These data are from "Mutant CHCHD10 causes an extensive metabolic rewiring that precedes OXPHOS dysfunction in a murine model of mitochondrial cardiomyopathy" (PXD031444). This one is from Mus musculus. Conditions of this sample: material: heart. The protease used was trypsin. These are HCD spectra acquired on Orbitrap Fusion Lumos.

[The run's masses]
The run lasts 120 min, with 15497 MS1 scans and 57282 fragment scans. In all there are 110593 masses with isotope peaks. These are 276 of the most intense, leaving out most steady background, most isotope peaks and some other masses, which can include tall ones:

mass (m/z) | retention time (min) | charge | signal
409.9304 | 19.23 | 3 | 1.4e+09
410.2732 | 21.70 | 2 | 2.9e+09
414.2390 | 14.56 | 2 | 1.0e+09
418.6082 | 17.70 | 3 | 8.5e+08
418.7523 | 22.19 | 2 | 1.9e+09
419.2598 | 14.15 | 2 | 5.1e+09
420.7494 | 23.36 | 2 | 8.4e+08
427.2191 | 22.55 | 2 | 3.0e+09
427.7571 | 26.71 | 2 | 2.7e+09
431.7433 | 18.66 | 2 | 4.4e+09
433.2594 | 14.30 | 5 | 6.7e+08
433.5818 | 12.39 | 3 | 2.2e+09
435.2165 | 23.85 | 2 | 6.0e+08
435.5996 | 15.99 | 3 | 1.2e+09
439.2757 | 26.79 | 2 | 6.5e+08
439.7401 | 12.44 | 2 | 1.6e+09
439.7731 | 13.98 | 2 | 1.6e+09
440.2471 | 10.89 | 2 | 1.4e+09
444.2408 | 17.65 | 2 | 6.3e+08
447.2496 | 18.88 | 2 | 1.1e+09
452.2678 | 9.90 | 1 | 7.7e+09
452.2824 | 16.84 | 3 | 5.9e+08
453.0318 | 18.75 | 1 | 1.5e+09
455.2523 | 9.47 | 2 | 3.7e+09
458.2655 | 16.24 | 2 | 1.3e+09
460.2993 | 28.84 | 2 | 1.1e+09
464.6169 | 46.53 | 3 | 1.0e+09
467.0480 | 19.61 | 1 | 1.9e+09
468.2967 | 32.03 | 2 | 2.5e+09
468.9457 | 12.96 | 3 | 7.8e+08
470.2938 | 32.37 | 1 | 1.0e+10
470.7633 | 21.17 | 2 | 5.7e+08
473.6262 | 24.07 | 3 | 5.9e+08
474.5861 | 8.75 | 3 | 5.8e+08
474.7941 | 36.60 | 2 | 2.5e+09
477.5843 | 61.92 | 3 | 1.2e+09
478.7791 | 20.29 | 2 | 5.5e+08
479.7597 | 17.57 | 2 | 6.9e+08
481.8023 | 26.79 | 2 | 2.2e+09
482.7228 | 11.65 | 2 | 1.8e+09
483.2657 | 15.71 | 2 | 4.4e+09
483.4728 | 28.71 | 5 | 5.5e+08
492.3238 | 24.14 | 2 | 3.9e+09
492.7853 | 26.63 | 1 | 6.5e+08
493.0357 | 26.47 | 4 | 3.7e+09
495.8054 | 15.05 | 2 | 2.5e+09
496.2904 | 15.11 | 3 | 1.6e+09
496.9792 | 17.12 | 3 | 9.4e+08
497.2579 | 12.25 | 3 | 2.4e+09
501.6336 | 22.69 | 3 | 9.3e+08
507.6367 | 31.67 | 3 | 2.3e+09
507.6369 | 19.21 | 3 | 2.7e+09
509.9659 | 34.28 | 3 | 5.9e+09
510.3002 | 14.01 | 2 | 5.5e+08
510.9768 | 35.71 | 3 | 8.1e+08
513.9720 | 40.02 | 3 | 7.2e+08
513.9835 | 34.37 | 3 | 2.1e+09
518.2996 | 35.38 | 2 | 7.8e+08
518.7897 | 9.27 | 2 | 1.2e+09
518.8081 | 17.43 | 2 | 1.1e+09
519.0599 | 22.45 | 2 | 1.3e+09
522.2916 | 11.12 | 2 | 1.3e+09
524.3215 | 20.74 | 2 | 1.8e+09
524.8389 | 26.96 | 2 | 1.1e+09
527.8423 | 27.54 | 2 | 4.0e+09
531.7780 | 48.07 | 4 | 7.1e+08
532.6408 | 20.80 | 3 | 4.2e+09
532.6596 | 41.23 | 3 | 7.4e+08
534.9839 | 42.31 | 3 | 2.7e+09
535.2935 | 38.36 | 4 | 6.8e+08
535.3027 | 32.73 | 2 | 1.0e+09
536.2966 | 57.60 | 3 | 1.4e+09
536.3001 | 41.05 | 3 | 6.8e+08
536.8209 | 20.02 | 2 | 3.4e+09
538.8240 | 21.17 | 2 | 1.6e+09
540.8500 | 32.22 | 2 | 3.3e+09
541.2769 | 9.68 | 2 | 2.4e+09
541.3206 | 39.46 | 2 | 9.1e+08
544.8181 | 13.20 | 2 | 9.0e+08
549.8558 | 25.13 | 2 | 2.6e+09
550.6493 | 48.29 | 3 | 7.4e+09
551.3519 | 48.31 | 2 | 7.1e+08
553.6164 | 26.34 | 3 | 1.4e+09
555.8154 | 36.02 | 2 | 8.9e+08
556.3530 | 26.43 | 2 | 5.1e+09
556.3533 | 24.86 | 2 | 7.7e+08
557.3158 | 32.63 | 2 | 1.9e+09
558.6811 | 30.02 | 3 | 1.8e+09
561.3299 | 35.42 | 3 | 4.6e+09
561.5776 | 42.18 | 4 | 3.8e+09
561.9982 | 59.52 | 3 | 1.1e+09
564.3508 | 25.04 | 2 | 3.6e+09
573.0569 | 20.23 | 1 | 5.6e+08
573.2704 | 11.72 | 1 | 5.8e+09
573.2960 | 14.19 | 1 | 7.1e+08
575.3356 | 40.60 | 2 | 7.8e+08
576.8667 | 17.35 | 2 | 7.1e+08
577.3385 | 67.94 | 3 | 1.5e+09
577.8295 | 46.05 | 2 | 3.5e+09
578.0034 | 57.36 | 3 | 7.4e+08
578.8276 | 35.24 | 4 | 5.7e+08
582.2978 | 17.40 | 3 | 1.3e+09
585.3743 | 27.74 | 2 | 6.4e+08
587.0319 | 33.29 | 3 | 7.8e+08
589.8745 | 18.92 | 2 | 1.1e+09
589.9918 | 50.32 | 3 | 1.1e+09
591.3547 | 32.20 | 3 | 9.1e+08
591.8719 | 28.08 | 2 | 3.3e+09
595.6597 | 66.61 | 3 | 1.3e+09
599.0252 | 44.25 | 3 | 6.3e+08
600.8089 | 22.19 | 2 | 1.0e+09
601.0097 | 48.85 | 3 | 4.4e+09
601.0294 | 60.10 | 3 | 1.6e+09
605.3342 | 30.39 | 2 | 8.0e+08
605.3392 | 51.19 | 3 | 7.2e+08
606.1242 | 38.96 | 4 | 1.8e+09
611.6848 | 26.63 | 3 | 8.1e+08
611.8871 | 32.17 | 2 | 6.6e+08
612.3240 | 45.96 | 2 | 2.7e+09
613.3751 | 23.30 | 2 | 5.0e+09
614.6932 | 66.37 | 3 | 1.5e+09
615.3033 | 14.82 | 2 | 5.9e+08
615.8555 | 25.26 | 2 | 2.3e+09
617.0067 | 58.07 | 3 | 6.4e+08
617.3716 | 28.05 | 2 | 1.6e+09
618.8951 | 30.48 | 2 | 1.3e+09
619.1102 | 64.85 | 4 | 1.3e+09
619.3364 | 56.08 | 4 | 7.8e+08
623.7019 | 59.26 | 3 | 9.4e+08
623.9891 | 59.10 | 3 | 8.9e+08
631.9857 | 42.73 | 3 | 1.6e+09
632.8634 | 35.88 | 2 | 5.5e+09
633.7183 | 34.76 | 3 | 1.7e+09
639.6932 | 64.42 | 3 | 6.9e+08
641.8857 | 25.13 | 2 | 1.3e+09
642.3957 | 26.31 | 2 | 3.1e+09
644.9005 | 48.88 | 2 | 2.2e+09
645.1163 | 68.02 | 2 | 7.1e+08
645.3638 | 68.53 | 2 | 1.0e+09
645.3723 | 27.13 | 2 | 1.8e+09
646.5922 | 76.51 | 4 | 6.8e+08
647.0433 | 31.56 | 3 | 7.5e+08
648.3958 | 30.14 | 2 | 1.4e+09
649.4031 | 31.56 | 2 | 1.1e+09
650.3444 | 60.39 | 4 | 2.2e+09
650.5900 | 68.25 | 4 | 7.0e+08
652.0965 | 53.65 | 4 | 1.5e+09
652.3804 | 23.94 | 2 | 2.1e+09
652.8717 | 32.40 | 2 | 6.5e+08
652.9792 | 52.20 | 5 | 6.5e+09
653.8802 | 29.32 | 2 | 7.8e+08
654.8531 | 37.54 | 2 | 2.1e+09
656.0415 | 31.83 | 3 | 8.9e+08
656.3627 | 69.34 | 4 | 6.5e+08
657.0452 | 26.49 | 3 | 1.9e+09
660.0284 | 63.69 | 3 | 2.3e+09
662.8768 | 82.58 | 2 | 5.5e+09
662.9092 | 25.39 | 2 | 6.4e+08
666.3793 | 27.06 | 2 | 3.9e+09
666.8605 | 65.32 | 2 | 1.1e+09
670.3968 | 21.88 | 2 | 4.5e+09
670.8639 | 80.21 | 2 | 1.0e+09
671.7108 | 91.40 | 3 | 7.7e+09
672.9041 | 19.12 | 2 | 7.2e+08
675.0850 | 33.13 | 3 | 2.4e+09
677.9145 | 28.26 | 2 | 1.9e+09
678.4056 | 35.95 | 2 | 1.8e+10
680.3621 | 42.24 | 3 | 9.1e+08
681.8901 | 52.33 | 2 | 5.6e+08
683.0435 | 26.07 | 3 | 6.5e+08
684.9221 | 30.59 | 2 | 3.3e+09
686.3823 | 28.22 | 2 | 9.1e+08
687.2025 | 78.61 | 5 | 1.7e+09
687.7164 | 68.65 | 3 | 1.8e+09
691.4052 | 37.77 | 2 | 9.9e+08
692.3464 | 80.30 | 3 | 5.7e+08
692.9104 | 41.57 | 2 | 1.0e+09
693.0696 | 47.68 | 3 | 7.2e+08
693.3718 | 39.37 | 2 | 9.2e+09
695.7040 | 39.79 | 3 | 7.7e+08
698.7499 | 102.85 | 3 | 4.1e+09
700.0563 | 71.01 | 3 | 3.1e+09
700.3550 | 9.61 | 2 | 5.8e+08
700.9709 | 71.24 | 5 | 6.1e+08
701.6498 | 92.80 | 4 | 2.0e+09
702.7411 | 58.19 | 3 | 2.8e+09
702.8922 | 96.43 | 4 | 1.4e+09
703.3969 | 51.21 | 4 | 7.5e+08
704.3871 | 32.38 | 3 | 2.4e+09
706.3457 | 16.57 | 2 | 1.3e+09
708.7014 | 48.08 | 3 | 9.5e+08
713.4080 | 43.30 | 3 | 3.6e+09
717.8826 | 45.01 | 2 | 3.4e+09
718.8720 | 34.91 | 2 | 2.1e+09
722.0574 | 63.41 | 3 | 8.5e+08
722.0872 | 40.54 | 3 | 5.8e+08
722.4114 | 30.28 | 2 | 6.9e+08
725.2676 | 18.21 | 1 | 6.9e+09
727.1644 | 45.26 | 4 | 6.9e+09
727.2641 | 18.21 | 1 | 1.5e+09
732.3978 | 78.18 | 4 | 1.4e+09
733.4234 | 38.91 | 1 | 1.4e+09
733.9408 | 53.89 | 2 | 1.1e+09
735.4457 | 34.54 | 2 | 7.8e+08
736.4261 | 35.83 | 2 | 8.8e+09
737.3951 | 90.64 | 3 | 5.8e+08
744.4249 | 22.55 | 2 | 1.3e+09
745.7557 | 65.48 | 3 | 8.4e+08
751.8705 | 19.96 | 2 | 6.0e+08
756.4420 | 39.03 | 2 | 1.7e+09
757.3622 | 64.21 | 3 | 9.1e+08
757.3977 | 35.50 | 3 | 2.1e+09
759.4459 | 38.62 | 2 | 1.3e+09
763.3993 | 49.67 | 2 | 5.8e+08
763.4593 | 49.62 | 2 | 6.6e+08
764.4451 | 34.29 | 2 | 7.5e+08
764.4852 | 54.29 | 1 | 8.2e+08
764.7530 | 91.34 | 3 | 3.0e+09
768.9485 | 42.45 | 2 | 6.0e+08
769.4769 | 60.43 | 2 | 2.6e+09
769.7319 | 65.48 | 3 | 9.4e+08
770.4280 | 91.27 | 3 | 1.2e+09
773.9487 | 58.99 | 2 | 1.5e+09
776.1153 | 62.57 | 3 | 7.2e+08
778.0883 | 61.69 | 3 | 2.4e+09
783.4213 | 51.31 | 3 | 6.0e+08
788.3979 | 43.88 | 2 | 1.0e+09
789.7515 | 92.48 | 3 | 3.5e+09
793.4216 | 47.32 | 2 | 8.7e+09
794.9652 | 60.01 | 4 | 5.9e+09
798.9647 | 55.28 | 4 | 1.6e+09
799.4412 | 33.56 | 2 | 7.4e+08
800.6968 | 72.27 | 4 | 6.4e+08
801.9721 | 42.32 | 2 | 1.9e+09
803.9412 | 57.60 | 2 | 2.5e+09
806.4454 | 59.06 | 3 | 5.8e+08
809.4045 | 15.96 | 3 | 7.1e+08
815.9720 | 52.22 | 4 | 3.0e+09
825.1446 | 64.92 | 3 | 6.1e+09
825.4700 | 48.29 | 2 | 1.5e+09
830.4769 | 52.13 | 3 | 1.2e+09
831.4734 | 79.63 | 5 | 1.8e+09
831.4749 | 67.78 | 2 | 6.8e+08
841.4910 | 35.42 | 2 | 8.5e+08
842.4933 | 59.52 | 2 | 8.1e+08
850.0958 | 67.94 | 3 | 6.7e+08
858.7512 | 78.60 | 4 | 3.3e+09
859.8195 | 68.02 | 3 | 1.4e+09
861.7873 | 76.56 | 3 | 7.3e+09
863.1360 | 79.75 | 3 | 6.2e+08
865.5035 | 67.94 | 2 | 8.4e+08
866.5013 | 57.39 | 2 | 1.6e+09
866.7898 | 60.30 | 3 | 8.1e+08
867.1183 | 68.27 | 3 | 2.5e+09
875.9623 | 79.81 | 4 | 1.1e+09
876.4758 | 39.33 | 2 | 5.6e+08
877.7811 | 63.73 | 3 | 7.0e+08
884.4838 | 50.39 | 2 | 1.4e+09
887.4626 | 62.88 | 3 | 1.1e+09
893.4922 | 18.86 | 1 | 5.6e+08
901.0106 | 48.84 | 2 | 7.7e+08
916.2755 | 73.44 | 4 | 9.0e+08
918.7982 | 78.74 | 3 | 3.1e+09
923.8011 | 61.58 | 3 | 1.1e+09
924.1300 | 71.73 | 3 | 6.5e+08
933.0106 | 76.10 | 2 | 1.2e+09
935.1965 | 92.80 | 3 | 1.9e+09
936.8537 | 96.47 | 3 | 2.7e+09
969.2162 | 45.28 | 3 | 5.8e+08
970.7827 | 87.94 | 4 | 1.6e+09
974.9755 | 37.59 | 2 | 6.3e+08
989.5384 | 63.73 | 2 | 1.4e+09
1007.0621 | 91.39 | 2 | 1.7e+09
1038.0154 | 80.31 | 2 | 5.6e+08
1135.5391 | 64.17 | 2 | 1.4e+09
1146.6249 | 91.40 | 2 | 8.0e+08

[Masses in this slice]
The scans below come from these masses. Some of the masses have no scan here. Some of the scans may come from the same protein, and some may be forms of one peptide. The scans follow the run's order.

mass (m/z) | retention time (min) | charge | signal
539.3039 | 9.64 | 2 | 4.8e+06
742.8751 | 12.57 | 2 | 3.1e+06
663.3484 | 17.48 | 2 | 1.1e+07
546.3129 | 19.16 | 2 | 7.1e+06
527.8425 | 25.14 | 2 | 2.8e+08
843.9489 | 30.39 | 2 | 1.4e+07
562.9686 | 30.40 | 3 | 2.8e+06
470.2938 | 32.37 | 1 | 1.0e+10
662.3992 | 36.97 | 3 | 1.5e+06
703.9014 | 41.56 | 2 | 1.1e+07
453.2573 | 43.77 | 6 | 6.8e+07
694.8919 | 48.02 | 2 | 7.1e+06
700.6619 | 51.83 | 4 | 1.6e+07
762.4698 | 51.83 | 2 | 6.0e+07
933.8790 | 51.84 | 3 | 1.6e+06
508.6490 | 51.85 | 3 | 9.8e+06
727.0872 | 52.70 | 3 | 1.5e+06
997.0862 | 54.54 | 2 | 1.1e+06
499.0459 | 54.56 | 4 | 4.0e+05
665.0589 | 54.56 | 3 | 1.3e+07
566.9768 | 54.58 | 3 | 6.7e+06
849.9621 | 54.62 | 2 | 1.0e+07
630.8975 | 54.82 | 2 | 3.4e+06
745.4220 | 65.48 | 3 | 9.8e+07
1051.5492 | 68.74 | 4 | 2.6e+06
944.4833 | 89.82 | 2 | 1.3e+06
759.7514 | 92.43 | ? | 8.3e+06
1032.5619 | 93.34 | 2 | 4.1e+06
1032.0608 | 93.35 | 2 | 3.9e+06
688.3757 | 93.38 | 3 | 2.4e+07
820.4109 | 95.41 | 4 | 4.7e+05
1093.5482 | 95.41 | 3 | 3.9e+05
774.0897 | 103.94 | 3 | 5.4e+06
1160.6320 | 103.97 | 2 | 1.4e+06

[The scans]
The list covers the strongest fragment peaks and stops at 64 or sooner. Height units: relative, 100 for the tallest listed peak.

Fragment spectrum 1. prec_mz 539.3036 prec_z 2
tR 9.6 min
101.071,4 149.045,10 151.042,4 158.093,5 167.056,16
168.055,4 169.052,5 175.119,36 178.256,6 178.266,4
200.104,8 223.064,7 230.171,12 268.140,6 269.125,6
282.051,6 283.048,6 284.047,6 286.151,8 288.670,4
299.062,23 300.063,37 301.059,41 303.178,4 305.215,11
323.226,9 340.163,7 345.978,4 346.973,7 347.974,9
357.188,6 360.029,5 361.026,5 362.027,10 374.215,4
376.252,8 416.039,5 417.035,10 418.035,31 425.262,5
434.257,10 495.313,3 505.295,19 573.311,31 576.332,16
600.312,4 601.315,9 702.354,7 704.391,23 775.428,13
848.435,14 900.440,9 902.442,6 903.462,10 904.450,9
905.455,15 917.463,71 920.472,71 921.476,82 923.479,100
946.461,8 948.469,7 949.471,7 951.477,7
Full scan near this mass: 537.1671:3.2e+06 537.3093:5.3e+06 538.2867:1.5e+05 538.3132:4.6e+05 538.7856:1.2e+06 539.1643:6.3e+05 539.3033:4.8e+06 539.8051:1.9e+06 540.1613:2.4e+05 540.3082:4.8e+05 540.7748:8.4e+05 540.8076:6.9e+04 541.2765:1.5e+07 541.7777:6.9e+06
Peptide: (+304.21)-AEAQAQR
Confidence: 0.99
Not ruled out: none in contention
Peak labels:
175.119,y1
573.311,y5
704.391,b4
505.295,b2
576.332,b3
775.428,b5
305.215,cleaved tag
286.151,y2-NH3
376.252,b1
702.354,y6
357.188,y3-NH3
158.093,y1-NH3
303.178,y2
101.071,immonium Q
374.215,y3

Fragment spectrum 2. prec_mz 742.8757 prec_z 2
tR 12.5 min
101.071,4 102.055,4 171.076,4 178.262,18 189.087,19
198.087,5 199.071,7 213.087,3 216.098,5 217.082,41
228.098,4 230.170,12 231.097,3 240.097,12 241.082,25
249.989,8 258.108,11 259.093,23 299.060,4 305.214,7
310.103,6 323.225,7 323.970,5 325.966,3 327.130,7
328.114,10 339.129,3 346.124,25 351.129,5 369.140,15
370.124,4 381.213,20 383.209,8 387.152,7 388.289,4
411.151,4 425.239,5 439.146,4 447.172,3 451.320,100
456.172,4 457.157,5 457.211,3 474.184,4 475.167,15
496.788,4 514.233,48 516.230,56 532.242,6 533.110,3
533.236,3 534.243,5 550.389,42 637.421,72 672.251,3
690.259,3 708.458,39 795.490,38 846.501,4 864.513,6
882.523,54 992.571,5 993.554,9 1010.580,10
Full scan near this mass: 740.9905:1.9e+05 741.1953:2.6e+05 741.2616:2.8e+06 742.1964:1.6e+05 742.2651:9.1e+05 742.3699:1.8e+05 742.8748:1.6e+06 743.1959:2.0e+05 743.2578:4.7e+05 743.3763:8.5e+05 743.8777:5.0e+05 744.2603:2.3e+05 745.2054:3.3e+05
Peptide: SEEEQSSASVK(+304.21)
Confidence: 0.99
Not ruled out: none in contention
Peak labels:
451.320,y1
637.421,y3
882.523,y6
550.389,y2
217.082,b2
708.458,y4
795.490,y5
241.082,internal EE-H2O
346.124,b3
259.093,internal EE
189.087,a2
369.140,internal EEQ-H2O
475.167,b4
240.097,internal EQ-H2O
258.108,internal EQ
1010.580,y7
328.114,b3-H2O
993.554,y7-NH3
387.152,internal EEQ
305.214,cleaved tag
199.071,b2-H2O
864.513,y6-H2O
216.098,internal QS
992.571,y7-H2O
457.157,b4-H2O
198.087,internal QS-H2O
102.055,immonium E
474.184,internal EEQS
496.788,y7-H2O^2+
101.071,immonium Q
690.259,b6
672.251,b6-H2O
231.097,internal EE-CO
447.172,a4

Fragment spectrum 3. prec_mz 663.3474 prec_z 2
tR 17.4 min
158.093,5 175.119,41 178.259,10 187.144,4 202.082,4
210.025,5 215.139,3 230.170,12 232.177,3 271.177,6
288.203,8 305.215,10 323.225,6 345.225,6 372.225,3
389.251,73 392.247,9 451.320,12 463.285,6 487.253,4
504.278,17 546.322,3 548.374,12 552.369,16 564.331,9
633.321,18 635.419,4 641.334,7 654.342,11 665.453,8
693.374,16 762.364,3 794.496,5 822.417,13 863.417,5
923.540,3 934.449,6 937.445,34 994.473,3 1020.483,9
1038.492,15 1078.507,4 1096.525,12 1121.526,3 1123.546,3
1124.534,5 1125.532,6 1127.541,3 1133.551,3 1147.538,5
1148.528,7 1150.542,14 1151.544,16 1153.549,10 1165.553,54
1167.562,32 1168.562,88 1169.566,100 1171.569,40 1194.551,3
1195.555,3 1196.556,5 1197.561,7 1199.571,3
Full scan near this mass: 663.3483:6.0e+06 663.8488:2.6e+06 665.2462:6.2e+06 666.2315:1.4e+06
Peptide: (+304.21)-SATEEDTIR
Confidence: 0.99
Not ruled out: none in contention
Peak labels:
389.251,y3
175.119,y1
937.445,b6
633.321,y5
504.278,y4
693.374,b4
1038.492,b7
822.417,b5
654.342,parent-H2O^2+
305.215,cleaved tag
392.247,b1
564.331,b3
1020.483,b7-H2O
288.203,y2
934.449,y8
463.285,b2
271.177,y2-NH3
158.093,y1-NH3
863.417,y7
487.253,y4-NH3
372.225,y3-NH3
762.364,y6
546.322,b3-H2O

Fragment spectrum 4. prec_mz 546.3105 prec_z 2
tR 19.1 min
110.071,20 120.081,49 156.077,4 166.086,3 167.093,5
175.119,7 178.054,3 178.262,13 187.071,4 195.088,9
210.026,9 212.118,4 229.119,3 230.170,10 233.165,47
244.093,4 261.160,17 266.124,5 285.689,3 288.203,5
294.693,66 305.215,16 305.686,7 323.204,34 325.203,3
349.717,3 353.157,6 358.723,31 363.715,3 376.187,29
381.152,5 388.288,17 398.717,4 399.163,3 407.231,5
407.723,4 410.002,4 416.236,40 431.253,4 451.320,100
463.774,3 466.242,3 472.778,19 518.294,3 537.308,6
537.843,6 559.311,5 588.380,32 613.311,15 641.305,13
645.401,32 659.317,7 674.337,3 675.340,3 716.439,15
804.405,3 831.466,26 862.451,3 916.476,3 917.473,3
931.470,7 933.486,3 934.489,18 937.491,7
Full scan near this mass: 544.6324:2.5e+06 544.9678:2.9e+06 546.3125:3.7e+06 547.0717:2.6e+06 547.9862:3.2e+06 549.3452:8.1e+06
Peptide: FLDAGHK(+304.21)
Confidence: 0.99
Not ruled out: none in contention
Peak labels:
451.320,y1
120.081,immonium F
233.165,a2
416.236,y5^2+
645.401,y3
588.380,y2
358.723,y4^2+
376.187,b3
831.466,y5
110.071,immonium H
472.778,y6^2+
261.160,b2
305.215,cleaved tag
716.439,y4
613.311,a6
641.305,b6
195.088,internal GH
537.308,parent-H2O^2+
381.152,internal DAGH
167.093,internal GH-CO
407.231,y5-H2O^2+
266.124,internal AGH
187.071,internal DA
244.093,internal DAG
407.723,y5-NH3^2+
229.119,internal LD
463.774,y6-H2O^2+

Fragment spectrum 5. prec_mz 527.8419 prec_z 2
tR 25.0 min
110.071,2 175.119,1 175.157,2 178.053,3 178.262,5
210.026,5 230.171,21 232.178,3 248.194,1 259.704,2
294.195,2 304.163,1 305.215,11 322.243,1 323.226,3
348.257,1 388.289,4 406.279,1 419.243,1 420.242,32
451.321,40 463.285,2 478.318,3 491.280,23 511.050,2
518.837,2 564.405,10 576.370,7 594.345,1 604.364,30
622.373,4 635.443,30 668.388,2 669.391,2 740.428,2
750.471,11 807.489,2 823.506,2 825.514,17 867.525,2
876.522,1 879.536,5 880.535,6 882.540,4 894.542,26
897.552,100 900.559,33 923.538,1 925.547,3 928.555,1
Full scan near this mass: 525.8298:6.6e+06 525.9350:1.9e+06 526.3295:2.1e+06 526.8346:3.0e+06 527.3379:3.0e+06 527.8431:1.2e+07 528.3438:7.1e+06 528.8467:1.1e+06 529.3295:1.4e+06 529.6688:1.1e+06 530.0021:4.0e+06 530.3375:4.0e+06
Peptide: no reliable match

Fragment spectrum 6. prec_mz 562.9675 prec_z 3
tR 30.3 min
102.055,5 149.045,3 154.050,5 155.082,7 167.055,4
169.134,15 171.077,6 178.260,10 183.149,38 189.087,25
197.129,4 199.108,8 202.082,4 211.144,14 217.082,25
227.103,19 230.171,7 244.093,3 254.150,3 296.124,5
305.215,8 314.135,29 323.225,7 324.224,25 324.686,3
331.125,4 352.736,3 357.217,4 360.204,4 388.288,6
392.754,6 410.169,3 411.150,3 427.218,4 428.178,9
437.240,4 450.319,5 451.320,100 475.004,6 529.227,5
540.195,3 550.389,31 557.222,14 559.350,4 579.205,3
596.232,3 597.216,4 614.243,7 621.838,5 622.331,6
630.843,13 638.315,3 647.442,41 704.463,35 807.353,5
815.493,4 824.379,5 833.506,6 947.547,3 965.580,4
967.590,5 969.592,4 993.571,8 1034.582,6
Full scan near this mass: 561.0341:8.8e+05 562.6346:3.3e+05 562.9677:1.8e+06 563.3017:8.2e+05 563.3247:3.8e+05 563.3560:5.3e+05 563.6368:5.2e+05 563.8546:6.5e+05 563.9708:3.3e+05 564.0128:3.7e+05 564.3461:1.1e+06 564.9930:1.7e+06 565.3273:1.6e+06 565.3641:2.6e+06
Peptide: SEPIPESNEGPVK(+304.21)
Confidence: 0.99
Not ruled out: none in contention
Peak labels:
451.320,y1
647.442,y3
183.149,internal PI-CO
704.463,y4
550.389,y2
314.135,b3
217.082,b2
324.224,y3^2+
189.087,a2
227.103,internal EP
169.134,internal PV-CO
211.144,internal PI
557.222,internal PESNE
630.843,y9^2+
428.178,internal PESN
199.108,internal EP-CO
305.215,cleaved tag
155.082,internal GP
614.243,internal PESNEG
1034.582,y7
622.331,y9-NH3^2+
833.506,y5
296.124,b3-H2O
102.055,immonium E
621.838,y9-H2O^2+
815.493,y5-H2O
331.125,internal ESN
427.218,b4
197.129,internal PV
202.082,internal SN
437.240,internal EPIP
352.736,y4^2+
244.093,internal NE
947.547,y6
638.315,internal PIPESN
254.150,internal GPV

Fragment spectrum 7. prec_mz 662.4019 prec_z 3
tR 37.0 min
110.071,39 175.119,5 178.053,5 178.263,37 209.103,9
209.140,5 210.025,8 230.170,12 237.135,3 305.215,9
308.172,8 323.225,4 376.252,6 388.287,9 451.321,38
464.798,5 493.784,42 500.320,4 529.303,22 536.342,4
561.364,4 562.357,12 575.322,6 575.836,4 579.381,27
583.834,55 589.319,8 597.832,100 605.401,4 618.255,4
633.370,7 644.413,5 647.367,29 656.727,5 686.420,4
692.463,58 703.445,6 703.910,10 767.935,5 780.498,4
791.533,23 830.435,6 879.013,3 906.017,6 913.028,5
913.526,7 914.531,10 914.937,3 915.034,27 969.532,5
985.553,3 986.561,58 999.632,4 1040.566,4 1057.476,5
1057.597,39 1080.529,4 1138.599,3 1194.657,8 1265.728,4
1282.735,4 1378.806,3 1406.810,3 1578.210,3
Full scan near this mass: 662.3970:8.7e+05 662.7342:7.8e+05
Peptide: (+304.21)-RIEPADAHVLQK(+304.21)
Confidence: 0.99
Not ruled out: none in contention
Peak labels:
597.832,b8^2+
692.463,y3
986.561,b6
493.784,b6^2+
110.071,immonium H
1057.597,b7
451.321,y1
647.367,b9^2+
579.381,y2
791.533,y4
529.303,b7^2+
562.357,y2-NH3
703.910,b10^2+
209.103,internal AH
305.215,cleaved tag
1194.657,b8
308.172,internal AHV
589.319,b8-NH3^2+
633.370,y9-NH3^2+
703.445,b3
969.532,b6-NH3
209.140,internal HV-CO
464.798,y5^2+
767.935,b11^2+
656.727,parent-NH3^3+
999.632,y6
500.320,y6^2+
1265.728,y9-NH3
1040.566,b7-NH3
686.420,b3-NH3
1282.735,y9
1406.810,b10
1378.806,a10
237.135,internal HV

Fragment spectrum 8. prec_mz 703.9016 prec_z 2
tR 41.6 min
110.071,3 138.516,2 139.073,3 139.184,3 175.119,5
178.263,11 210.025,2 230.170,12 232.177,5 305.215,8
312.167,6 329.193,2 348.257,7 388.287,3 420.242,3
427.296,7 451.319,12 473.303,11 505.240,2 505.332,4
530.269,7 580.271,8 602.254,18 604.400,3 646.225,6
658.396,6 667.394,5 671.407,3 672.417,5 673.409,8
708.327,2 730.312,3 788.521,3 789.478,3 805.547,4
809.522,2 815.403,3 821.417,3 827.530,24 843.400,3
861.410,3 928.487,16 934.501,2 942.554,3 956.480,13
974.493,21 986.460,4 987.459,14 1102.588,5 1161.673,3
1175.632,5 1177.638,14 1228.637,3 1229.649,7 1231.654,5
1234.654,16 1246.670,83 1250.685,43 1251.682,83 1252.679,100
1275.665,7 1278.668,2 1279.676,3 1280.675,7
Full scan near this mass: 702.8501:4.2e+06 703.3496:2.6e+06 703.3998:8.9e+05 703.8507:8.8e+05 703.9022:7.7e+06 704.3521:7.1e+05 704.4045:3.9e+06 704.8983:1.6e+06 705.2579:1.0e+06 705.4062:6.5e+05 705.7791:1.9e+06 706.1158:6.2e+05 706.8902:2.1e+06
Peptide: none found

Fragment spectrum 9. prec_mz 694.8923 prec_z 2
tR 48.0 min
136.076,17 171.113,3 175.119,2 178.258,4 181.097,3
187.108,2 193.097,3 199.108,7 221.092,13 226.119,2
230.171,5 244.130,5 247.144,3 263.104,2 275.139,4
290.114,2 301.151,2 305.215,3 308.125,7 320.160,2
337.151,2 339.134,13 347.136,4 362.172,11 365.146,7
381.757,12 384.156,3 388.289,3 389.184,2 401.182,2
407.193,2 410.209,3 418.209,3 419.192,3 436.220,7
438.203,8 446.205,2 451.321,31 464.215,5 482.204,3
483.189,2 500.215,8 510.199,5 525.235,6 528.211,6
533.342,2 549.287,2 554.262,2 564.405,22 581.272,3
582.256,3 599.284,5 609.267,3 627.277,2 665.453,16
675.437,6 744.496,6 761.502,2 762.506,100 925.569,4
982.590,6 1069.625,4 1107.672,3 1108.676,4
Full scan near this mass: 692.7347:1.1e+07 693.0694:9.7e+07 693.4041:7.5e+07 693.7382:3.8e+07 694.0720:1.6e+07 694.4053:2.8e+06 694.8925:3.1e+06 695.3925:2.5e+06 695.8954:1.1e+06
Peptide: YGVSGYPTLK(+304.21)
Confidence: 0.99
Not ruled out: none in contention
Peak labels:
762.506,y4
451.321,y1
564.405,y2
136.076,immonium Y
665.453,y3
221.092,b2
362.172,internal YPT
308.125,internal SGY
436.220,a5
199.108,internal PT
744.496,y4-H2O
982.590,y6
464.215,b5
244.130,internal GVS
599.284,a6
1069.625,y7
925.569,y5
305.215,cleaved tag
419.192,internal GYPT
193.097,a2
171.113,internal PT-CO
609.267,b6-H2O
181.097,internal PT-H2O
446.205,b5-H2O
407.193,b4
320.160,b3
627.277,b6
187.108,internal VS
290.114,internal SGY-H2O
389.184,b4-H2O
301.151,internal GVSG
226.119,internal GVS-H2O

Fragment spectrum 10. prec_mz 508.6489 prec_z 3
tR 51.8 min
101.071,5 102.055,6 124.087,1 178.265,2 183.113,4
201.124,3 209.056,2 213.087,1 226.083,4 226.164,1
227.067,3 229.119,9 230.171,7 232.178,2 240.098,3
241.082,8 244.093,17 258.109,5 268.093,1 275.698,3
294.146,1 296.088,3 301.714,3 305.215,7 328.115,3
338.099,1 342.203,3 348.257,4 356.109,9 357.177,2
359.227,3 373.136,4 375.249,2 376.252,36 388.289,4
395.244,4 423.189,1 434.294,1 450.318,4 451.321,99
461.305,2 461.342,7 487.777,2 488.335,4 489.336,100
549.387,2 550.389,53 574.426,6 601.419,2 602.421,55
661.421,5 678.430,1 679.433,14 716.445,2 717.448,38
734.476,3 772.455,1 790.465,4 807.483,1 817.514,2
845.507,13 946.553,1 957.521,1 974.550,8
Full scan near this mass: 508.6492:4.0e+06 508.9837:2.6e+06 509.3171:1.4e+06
Peptide: (+304.21)-ALIDQEVK(+304.21)
Confidence: 0.99
Not ruled out: none in contention
Peak labels:
489.336,b2
451.321,y1
602.421,b3
550.389,y2
717.448,b4
376.252,b1
244.093,internal DQ
679.433,y3
845.507,b5
229.119,internal ID
974.550,b6
305.215,cleaved tag
461.342,a2
574.426,a3
102.055,immonium E
101.071,immonium Q
258.109,internal QE
661.421,y3-H2O
790.465,y4-NH3
395.244,y4-H2O^2+
348.257,a1
373.136,internal DQE
342.203,internal LID
275.698,y2^2+
240.098,internal QE-H2O
201.124,internal ID-CO
817.514,a5
357.177,internal IDQ
434.294,y1-NH3
946.553,a6
957.521,b6-NH3
226.164,y1^2+
807.483,y4

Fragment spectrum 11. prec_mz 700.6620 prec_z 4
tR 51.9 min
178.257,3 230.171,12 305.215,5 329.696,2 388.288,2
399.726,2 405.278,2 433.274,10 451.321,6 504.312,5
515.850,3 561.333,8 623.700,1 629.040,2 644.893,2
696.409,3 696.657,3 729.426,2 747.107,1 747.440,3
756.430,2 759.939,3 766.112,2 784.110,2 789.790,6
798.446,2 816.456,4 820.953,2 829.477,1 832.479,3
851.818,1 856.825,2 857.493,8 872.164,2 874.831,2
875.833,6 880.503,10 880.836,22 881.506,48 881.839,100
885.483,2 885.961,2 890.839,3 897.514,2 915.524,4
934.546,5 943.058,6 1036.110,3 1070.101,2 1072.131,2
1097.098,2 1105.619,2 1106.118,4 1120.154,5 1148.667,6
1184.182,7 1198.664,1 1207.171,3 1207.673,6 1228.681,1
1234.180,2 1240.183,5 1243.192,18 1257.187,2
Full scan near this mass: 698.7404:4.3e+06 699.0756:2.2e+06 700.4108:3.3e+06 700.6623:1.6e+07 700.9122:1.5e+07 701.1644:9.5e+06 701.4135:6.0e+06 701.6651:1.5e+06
Peptide: (+304.21)-QAGPASVPLRTEEEFK(+304.21)K(+304.21)
Confidence: 0.99
Not ruled out: none in contention
Peak labels:
433.274,b1
561.333,b3
1184.182,y16^2+
451.321,y1
1148.667,y15^2+
943.058,y10^2+
789.790,y16^3+
934.546,y10-NH3^2+
305.215,cleaved tag
504.312,b2
1120.154,y14^2+
816.456,b6
915.524,b7
747.440,y14^3+ isotope
696.657,parent-NH3^4+ isotope
696.409,parent-NH3^4+
515.850,y3^2+
759.939,y7^2+
1036.110,y12^2+
798.446,b6-H2O
644.893,y5^2+
766.112,y15^3+
729.426,b5
820.953,b13^2+
756.430,b12^2+
897.514,b7-H2O
405.278,a1
629.040,y10^3+
829.477,y8-NH3^2+
747.107,y14^3+

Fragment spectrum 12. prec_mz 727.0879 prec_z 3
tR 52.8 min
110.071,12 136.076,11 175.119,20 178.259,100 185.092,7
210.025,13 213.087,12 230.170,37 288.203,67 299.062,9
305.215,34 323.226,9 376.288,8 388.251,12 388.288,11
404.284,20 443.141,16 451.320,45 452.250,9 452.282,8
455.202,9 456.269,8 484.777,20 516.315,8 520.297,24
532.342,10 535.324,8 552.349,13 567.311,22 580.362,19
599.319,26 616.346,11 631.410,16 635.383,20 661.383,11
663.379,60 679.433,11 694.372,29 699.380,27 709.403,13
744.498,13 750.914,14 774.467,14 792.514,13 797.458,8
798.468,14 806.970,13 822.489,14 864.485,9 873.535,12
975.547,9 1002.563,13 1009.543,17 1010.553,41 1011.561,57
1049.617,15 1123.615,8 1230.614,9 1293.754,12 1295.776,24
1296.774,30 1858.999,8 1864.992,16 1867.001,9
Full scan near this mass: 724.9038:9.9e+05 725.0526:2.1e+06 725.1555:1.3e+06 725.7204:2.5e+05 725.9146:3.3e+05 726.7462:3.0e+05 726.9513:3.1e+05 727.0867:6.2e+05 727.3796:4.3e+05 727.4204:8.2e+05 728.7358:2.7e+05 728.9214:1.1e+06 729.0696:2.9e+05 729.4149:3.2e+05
Peptide: (+304.21)-FDGK(+304.21)SEDLVEK(+304.21)
Confidence: 0.99
Not ruled out: none in contention
Peak labels:
451.320,y1
305.215,cleaved tag
694.372,b7^2+
567.311,b2
580.362,y2
750.914,b8^2+
798.468,y9-NH3^2+
806.970,y9^2+
792.514,y4
388.251,y4-NH3^2+
679.433,y3
864.485,y10^2+
1123.615,y7
452.282,b1
Likely co-fragmented peptide: (+304.21)-VQVLEEK(+304.21) [z=2] - b2 532.342, b3 631.410, y3 709.403, b4 744.498, y4 822.489, b5 873.535, y6 1049.617

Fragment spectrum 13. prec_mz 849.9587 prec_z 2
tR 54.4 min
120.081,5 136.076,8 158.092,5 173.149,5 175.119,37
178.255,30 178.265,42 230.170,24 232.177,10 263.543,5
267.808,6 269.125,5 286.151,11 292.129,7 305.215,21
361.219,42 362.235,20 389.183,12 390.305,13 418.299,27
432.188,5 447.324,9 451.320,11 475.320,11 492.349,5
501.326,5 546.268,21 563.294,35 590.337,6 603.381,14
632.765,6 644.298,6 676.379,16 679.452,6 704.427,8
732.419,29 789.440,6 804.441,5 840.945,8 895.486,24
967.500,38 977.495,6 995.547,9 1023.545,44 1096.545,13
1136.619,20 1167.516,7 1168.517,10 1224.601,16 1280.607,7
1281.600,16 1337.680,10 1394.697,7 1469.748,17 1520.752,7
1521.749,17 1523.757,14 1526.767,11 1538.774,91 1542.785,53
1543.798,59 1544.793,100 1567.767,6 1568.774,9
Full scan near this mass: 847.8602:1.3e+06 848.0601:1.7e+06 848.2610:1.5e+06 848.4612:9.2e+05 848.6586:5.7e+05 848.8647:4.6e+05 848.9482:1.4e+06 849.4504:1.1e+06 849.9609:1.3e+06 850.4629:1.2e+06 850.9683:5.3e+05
Peptide: (+304.21)-GLQEYQLPYQR
Confidence: 0.99
Not ruled out: none in contention
Peak labels:
1023.545,b6
967.500,y7
175.119,y1
563.294,y4
732.419,b4
895.486,b5
546.268,y4-NH3
305.215,cleaved tag
1136.619,b7
362.235,b1
1224.601,y9
676.379,y5
603.381,b3
1096.545,y8
389.183,internal PYQ
475.320,b2
286.151,y2-NH3
1337.680,y10
995.547,a6
447.324,a2
704.427,a4
136.076,immonium Y
158.092,y1-NH3
804.441,y6

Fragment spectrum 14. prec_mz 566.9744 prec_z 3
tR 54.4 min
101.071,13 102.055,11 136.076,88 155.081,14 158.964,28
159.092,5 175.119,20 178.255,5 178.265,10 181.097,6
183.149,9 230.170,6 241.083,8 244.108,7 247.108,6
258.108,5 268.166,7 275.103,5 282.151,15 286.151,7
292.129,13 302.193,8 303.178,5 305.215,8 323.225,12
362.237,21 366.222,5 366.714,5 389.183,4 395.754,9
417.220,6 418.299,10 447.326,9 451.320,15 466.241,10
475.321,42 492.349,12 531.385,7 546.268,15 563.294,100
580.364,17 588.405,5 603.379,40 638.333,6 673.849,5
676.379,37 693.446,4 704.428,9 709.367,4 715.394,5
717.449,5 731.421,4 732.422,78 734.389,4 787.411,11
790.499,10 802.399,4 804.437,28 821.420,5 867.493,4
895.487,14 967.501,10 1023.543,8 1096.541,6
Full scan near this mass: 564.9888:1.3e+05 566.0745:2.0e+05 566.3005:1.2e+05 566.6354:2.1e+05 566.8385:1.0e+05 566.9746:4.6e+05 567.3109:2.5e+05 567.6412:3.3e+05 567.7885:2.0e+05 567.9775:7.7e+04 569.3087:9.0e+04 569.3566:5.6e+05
The same neutral mass as scan 13, in a different charge state and at about the same time. Recurring here: scan 13's b5, b6, y1, y4, y5, y6, y7 and y8.
Peptide: (+304.21)-GLQEYQLPYQR
Confidence: 0.99
Not ruled out: none in contention
Peak labels:
563.294,y4
136.076,immonium Y
732.422,b4
475.321,b2
603.379,b3
676.379,y5
804.437,y6
362.237,b1
175.119,y1
546.268,y4-NH3
282.151,y4^2+
895.487,b5
101.071,immonium Q
292.129,internal YQ
102.055,immonium E
787.411,y6-NH3
466.241,y3
967.501,y7
447.326,a2
704.428,a4
1023.543,b6
305.215,cleaved tag
286.151,y2-NH3
1096.541,y8
303.178,y2
258.108,internal QE
715.394,b4-NH3
389.183,internal PYQ
867.493,a5

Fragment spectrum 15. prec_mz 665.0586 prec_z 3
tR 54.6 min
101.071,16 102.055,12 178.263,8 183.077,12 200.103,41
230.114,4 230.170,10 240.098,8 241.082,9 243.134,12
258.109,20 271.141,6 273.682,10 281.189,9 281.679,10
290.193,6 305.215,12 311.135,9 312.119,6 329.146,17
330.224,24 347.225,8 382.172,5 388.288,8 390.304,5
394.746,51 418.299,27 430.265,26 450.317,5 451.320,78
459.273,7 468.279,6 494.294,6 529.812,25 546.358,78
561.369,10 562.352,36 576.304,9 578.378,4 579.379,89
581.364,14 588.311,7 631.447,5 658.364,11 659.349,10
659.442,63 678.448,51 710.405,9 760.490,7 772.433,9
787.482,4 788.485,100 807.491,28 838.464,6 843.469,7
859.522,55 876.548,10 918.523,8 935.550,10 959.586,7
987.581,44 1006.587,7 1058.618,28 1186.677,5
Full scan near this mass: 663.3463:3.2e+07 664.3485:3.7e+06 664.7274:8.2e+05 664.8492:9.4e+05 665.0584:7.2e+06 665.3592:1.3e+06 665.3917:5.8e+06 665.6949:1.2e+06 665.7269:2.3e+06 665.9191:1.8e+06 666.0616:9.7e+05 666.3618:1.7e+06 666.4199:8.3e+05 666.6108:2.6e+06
Peptide: (+304.21)-LQLEAQAQEVQK(+304.21)
Confidence: 0.99
Not ruled out: none in contention
Peak labels:
788.485,b4
579.379,y2
451.320,y1
546.358,b2
659.442,b3
859.522,b5
678.448,y3
987.581,b6
200.103,internal AQ
562.352,y2-NH3
807.491,y4
1058.618,b7
418.299,b1
258.109,internal QE
329.146,internal EAQ
101.071,immonium Q
102.055,immonium E
305.215,cleaved tag
243.134,internal LE
561.369,y2-H2O
281.679,y2-NH3^2+
659.349,y9-NH3^2+
935.550,y5
311.135,internal EAQ-H2O
240.098,internal QE-H2O
918.523,y5-NH3
959.586,a6
459.273,y5-H2O^2+
760.490,a4
1006.587,y6
468.279,y5^2+
271.141,internal AQA
290.193,y2^2+
1186.677,b8
631.447,a3
390.304,a1
230.114,internal QE-CO

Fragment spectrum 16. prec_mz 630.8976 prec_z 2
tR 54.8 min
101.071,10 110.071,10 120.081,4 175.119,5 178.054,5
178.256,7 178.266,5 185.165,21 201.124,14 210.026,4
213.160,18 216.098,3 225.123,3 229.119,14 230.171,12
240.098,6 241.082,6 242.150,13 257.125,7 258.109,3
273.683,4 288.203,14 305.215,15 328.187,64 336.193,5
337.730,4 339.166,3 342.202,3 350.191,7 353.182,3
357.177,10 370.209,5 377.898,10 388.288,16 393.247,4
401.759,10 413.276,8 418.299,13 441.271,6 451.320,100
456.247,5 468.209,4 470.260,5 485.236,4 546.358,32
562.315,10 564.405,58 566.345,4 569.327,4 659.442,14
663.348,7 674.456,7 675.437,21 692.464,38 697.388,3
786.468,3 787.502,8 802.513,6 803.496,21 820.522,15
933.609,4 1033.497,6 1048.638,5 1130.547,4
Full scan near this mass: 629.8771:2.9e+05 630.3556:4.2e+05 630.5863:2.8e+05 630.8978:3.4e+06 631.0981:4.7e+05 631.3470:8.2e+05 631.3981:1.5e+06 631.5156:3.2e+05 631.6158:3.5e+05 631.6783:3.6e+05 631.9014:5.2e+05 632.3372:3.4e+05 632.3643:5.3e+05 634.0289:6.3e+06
Peptide: VLDLQQIK(+304.21)
Confidence: 0.99
Not ruled out: none in contention
Peak labels:
451.320,y1
328.187,b3
564.405,y2
692.464,y3
185.165,a2
675.437,y3-NH3
803.496,y4-NH3
213.160,b2
305.215,cleaved tag
820.522,y4
229.119,internal LD
201.124,internal LD-CO
242.150,internal LQ
357.177,internal DLQ
101.071,immonium Q
413.276,a4
257.125,internal QQ
674.456,y3-H2O
441.271,b4
802.513,y4-H2O
1048.638,y6
370.209,internal LQQ
470.260,internal LDLQ
933.609,y5
485.236,internal DLQQ
569.327,b5
342.202,internal LDL
697.388,b6

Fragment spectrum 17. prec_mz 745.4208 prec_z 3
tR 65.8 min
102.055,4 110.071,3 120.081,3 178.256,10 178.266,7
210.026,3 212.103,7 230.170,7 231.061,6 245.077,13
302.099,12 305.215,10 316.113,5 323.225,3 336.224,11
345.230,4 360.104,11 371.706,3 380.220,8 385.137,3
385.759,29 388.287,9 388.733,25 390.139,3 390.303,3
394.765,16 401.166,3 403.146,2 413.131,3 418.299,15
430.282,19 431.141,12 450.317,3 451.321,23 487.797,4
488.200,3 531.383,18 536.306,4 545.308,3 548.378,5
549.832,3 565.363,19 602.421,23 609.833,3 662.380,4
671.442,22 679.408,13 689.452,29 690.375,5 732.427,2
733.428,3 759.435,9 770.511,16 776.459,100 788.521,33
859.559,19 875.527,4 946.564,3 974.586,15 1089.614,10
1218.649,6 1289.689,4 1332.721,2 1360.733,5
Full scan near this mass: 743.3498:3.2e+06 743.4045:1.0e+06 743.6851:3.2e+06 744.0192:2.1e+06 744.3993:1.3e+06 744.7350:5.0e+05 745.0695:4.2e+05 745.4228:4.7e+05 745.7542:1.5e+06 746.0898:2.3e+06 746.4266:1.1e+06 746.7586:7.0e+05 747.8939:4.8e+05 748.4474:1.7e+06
Peptide: (+304.21)-LLASVASSQDSTRPSRVR
Confidence: 0.80
Not ruled out: none in contention
Peak labels:
788.521,b5
689.452,b4
602.421,b3
671.442,b4-H2O
859.559,b6
531.383,b2
770.511,b5-H2O
418.299,b1
305.215,cleaved tag
390.303,a1

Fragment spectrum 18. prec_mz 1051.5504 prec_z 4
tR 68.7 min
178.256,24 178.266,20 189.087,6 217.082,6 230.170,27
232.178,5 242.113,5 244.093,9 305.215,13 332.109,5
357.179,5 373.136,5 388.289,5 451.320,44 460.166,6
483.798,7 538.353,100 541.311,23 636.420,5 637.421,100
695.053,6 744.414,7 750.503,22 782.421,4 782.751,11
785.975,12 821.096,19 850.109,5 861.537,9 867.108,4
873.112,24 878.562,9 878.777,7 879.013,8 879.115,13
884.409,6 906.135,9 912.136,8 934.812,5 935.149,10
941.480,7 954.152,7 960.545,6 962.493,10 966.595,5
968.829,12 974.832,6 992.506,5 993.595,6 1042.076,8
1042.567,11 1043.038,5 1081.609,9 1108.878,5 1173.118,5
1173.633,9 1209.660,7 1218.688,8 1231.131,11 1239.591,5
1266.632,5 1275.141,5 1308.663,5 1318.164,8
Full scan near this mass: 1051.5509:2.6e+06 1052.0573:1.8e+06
Peptide: (+304.21)-NK(+304.21)DDGK(+304.21)WYYFDDSSVSTASEDQIVSK(+304.21) at M+2
Confidence: 0.99
Not ruled out: none in contention
Peak labels:
637.421,y3
538.353,y2
451.320,y1
541.311,b4^2+
750.503,y4
305.215,cleaved tag
879.115,b14^3+ isotope
785.975,b6^2+
782.751,b11^3+ isotope
244.093,internal DQ
861.537,y5-NH3
878.562,y5
1081.609,b4
1042.076,b9^2+
879.013,b7^2+
483.798,b3^2+
878.777,b14^3+
1209.660,y8
960.545,b8^2+
695.053,b9^3+
460.166,internal SEDQ
993.595,y6
189.087,internal ST
217.082,internal SE
1308.663,b14-H2O^2+
332.109,internal SED
1173.118,b11^2+
966.595,b3
373.136,internal EDQ
357.179,internal DQI
782.421,b11^3+

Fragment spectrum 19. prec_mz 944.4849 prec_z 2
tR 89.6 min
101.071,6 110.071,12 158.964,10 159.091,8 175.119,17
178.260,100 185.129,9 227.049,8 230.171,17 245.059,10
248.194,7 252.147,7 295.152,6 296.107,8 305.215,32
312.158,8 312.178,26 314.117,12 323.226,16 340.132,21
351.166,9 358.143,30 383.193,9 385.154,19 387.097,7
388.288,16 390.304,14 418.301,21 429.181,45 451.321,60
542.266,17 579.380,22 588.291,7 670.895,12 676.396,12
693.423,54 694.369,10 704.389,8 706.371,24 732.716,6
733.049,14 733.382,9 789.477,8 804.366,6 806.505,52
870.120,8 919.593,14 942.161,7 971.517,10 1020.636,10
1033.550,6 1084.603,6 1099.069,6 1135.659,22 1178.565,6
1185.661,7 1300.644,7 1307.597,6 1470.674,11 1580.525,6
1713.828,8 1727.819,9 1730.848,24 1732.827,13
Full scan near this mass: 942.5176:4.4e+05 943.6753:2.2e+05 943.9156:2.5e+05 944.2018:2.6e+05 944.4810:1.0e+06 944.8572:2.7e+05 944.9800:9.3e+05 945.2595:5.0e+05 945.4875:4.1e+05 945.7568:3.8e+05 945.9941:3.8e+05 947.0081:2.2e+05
Peptide: (+304.21)-LYENFISEFEHR
Confidence: 0.99
Not ruled out: none in contention
Peak labels:
305.215,cleaved tag
312.178,y2
418.301,b1
175.119,y1
390.304,a1
110.071,immonium H
1470.674,y11
971.517,b5
1713.828,b11
588.291,y4
1084.603,b6
295.152,y2-NH3
1178.565,y9
804.366,y6
1307.597,y10

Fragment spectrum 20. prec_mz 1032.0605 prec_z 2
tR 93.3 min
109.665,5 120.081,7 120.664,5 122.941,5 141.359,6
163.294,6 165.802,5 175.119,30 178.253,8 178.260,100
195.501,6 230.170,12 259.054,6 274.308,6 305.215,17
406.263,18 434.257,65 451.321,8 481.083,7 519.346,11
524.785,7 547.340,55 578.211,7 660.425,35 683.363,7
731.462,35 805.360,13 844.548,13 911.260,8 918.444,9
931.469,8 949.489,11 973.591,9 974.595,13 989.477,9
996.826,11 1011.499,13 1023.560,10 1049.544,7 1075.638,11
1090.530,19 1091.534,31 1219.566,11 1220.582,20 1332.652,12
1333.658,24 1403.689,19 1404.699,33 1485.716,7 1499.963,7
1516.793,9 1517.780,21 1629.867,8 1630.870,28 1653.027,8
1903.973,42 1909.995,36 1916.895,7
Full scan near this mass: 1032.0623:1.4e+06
Peptide: (+304.21)-ELLALETALGGQC(+57.02)VER
Confidence: 0.99
Not ruled out: none in contention
Peak labels:
434.257,b1
547.340,b2
731.462,b4
660.425,b3
175.119,y1
1090.530,y10
1403.689,y13
406.263,a1
305.215,cleaved tag
805.360,y7
844.548,b5
1332.652,y12
1219.566,y11
519.346,a2
1023.560,parent-NH3^2+
989.477,y9
973.591,b6
918.444,y8
1516.793,y14
1629.867,y15

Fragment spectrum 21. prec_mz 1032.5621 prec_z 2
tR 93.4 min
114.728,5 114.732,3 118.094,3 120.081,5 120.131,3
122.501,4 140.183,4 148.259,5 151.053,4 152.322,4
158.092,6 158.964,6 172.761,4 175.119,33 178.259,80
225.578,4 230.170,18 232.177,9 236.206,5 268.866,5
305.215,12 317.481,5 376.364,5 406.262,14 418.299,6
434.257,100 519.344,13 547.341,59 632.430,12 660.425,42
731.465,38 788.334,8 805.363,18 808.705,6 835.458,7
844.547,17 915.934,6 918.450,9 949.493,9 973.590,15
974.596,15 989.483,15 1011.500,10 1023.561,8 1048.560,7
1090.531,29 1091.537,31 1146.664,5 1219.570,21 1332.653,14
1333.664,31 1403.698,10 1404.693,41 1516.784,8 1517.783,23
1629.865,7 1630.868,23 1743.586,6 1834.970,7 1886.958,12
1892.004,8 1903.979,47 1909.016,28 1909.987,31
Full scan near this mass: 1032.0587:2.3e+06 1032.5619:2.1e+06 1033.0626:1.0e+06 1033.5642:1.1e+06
Peptide: (+304.21)-ELLALETALGGQC(+57.02)VER at M+1
Confidence: 0.99
Not ruled out: none in contention
Peak labels:
434.257,b1
547.341,b2
660.425,b3
1404.693,y13 isotope
731.465,b4
175.119,y1
1333.664,y12 isotope
1091.537,y10 isotope
1090.531,y10
1517.783,y14 isotope
1630.868,y15 isotope
1219.570,y11
805.363,y7
844.547,b5
974.596,b6 isotope
989.483,y9
973.590,b6
1332.653,y12
406.262,a1
519.344,a2
305.215,cleaved tag
632.430,a3
1403.698,y13
918.450,y8
1516.784,y14
788.334,y7-NH3
1629.865,y15
158.092,y1-NH3

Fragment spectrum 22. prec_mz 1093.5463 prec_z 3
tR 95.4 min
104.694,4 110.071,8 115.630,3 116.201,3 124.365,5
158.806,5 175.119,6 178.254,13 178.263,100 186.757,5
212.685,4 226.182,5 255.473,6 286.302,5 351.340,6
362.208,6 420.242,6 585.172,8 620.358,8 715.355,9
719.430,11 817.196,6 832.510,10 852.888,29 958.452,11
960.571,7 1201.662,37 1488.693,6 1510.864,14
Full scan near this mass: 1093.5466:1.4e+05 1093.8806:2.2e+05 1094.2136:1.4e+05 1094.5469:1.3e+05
Peptide: (+304.21)-DISVLQC(+57.02)HGDC(+57.02)DPLVPLM(+15.99)FGSLTVER
Confidence: 0.90
Not ruled out: none in contention
Peak labels:
1201.662,y11-CH4SO
852.888,b12^2+
1510.864,y14-CH4SO
719.430,b4
832.510,b5
715.355,b10^2+
110.071,immonium H
620.358,b3
960.571,b6
420.242,b1
175.119,y1

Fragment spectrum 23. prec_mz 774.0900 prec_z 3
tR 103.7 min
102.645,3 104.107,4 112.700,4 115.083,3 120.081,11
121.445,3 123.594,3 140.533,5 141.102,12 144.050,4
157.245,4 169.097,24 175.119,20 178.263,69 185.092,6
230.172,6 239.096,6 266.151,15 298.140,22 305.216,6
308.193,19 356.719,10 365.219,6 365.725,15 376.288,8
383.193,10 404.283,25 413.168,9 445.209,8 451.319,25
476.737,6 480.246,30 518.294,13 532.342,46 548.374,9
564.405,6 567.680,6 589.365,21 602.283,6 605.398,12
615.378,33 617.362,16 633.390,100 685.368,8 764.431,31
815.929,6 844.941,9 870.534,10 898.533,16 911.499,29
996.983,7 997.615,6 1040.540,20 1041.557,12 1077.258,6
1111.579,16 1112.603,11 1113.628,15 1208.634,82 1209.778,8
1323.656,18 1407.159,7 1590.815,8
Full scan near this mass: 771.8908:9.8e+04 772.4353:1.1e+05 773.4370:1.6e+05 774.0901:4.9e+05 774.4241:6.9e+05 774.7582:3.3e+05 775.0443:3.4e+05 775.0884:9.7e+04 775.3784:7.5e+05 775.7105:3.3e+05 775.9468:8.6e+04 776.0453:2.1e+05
Peptide: (+304.21)-VQTPPAVDPAEFFVLTER
Confidence: 0.99
Not ruled out: none in contention
Peak labels:
633.390,b3
1208.634,y10
532.342,b2
615.378,b3-H2O
764.431,y6
480.246,internal PPAVD
911.499,y7
404.283,b1
169.097,internal PA
298.140,internal PAE
1040.540,y8
175.119,y1
1323.656,y11
617.362,y5
898.533,b6
1111.579,y9
266.151,internal PPA
518.294,y4
141.102,internal PA-CO
605.398,a3
120.081,immonium F
383.193,internal PAVD
870.534,a6
413.168,internal DPAE
445.209,internal PAEF
376.288,a1
1590.815,y14
365.219,internal PPAV
305.216,cleaved tag

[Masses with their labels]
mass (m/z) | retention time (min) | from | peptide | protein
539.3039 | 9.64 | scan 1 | (+304.21)-AEAQAQR | Mrps26
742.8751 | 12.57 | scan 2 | SEEEQSSASVK(+304.21) | Hnrnpc
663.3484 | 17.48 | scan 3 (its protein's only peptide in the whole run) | (+304.21)-SATEEDTIR | Lyrm2 (rests on one peptide)
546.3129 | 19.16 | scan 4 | FLDAGHK(+304.21) | Pdia3
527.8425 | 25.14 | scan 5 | no label | -
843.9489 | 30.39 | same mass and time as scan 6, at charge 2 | SEPIPESNEGPVK(+304.21) | Pdia3
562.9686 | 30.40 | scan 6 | SEPIPESNEGPVK(+304.21) | Pdia3
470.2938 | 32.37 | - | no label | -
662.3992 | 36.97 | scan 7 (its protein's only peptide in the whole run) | (+304.21)-RIEPADAHVLQK(+304.21) | Naa50 (rests on one peptide)
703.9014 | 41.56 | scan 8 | no label | -
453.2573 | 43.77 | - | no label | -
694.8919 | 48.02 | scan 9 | YGVSGYPTLK(+304.21) | Pdia3
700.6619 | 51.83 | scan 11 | (+304.21)-QAGPASVPLRTEEEFK(+304.21)K(+304.21) | Pdia3
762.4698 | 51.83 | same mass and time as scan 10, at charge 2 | (+304.21)-ALIDQEVK(+304.21) | Lypla1
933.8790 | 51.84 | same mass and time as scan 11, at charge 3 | (+304.21)-QAGPASVPLRTEEEFK(+304.21)K(+304.21) | Pdia3
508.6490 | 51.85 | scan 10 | (+304.21)-ALIDQEVK(+304.21) | Lypla1
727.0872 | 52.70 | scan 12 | (+304.21)-FDGK(+304.21)SEDLVEK(+304.21) | Otulin
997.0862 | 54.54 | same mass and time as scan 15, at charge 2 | (+304.21)-LQLEAQAQEVQK(+304.21) | Mrps26
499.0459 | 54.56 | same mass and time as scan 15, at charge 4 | (+304.21)-LQLEAQAQEVQK(+304.21) | Mrps26
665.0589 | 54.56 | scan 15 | (+304.21)-LQLEAQAQEVQK(+304.21) | Mrps26
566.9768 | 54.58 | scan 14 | (+304.21)-GLQEYQLPYQR | Tcap
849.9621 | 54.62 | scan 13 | (+304.21)-GLQEYQLPYQR | Tcap
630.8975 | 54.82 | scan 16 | VLDLQQIK(+304.21) | Psmd13
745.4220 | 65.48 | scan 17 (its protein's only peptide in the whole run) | (+304.21)-LLASVASSQDSTRPSRVR (uncertain) | Ftmt, if the peptide is right (rests on one peptide)
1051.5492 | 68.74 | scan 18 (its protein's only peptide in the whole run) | (+304.21)-NK(+304.21)DDGK(+304.21)WYYFDDSSVSTASEDQIVSK(+304.21) at M+2 | Usp15 (rests on one peptide)
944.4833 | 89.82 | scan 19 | (+304.21)-LYENFISEFEHR | Psmd13
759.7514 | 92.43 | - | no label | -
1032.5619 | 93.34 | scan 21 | (+304.21)-ELLALETALGGQC(+57.02)VER at M+1 | Tcap
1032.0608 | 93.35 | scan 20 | (+304.21)-ELLALETALGGQC(+57.02)VER | Tcap
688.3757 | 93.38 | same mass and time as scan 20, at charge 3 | (+304.21)-ELLALETALGGQC(+57.02)VER | Tcap
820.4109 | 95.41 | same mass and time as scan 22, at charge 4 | (+304.21)-DISVLQC(+57.02)HGDC(+57.02)DPLVPLM(+15.99)FGSLTVER | Lypla1
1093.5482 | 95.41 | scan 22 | (+304.21)-DISVLQC(+57.02)HGDC(+57.02)DPLVPLM(+15.99)FGSLTVER | Lypla1
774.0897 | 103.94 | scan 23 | (+304.21)-VQTPPAVDPAEFFVLTER | Mrps26
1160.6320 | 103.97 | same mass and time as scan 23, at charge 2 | (+304.21)-VQTPPAVDPAEFFVLTER | Mrps26

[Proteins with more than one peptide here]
- Scans 1, 15 and 23: 3 peptides of Small ribosomal subunit protein mS26 (Mrps26, Q80ZS3). These scans cover residues 42-59 and 124-142 of its 200 residues.
- Scans 4, 6, 9 and 11: 4 peptides of Protein disulfide-isomerase A3 (Pdia3, P27773). These scans cover residues 95-104, 131-147, 290-296 and 367-379 of its 505 residues.
- Scans 10 and 22: 2 peptides of Acyl-protein thioesterase 1 (Lypla1, P97823). These scans cover residues 98-105 and 163-188 of its 230 residues.
- Scans 13, 14, 20 and 21: 2 peptides of Telethonin (Tcap, O70548). These scans cover residues 77-87 and 115-130 of its 167 residues.
- Scans 16 and 19: 2 peptides of 26S proteasome non-ATPase regulatory subunit 13 (Psmd13, Q9WVJ2). These scans cover residues 59-70 and 340-347 of its 376 residues.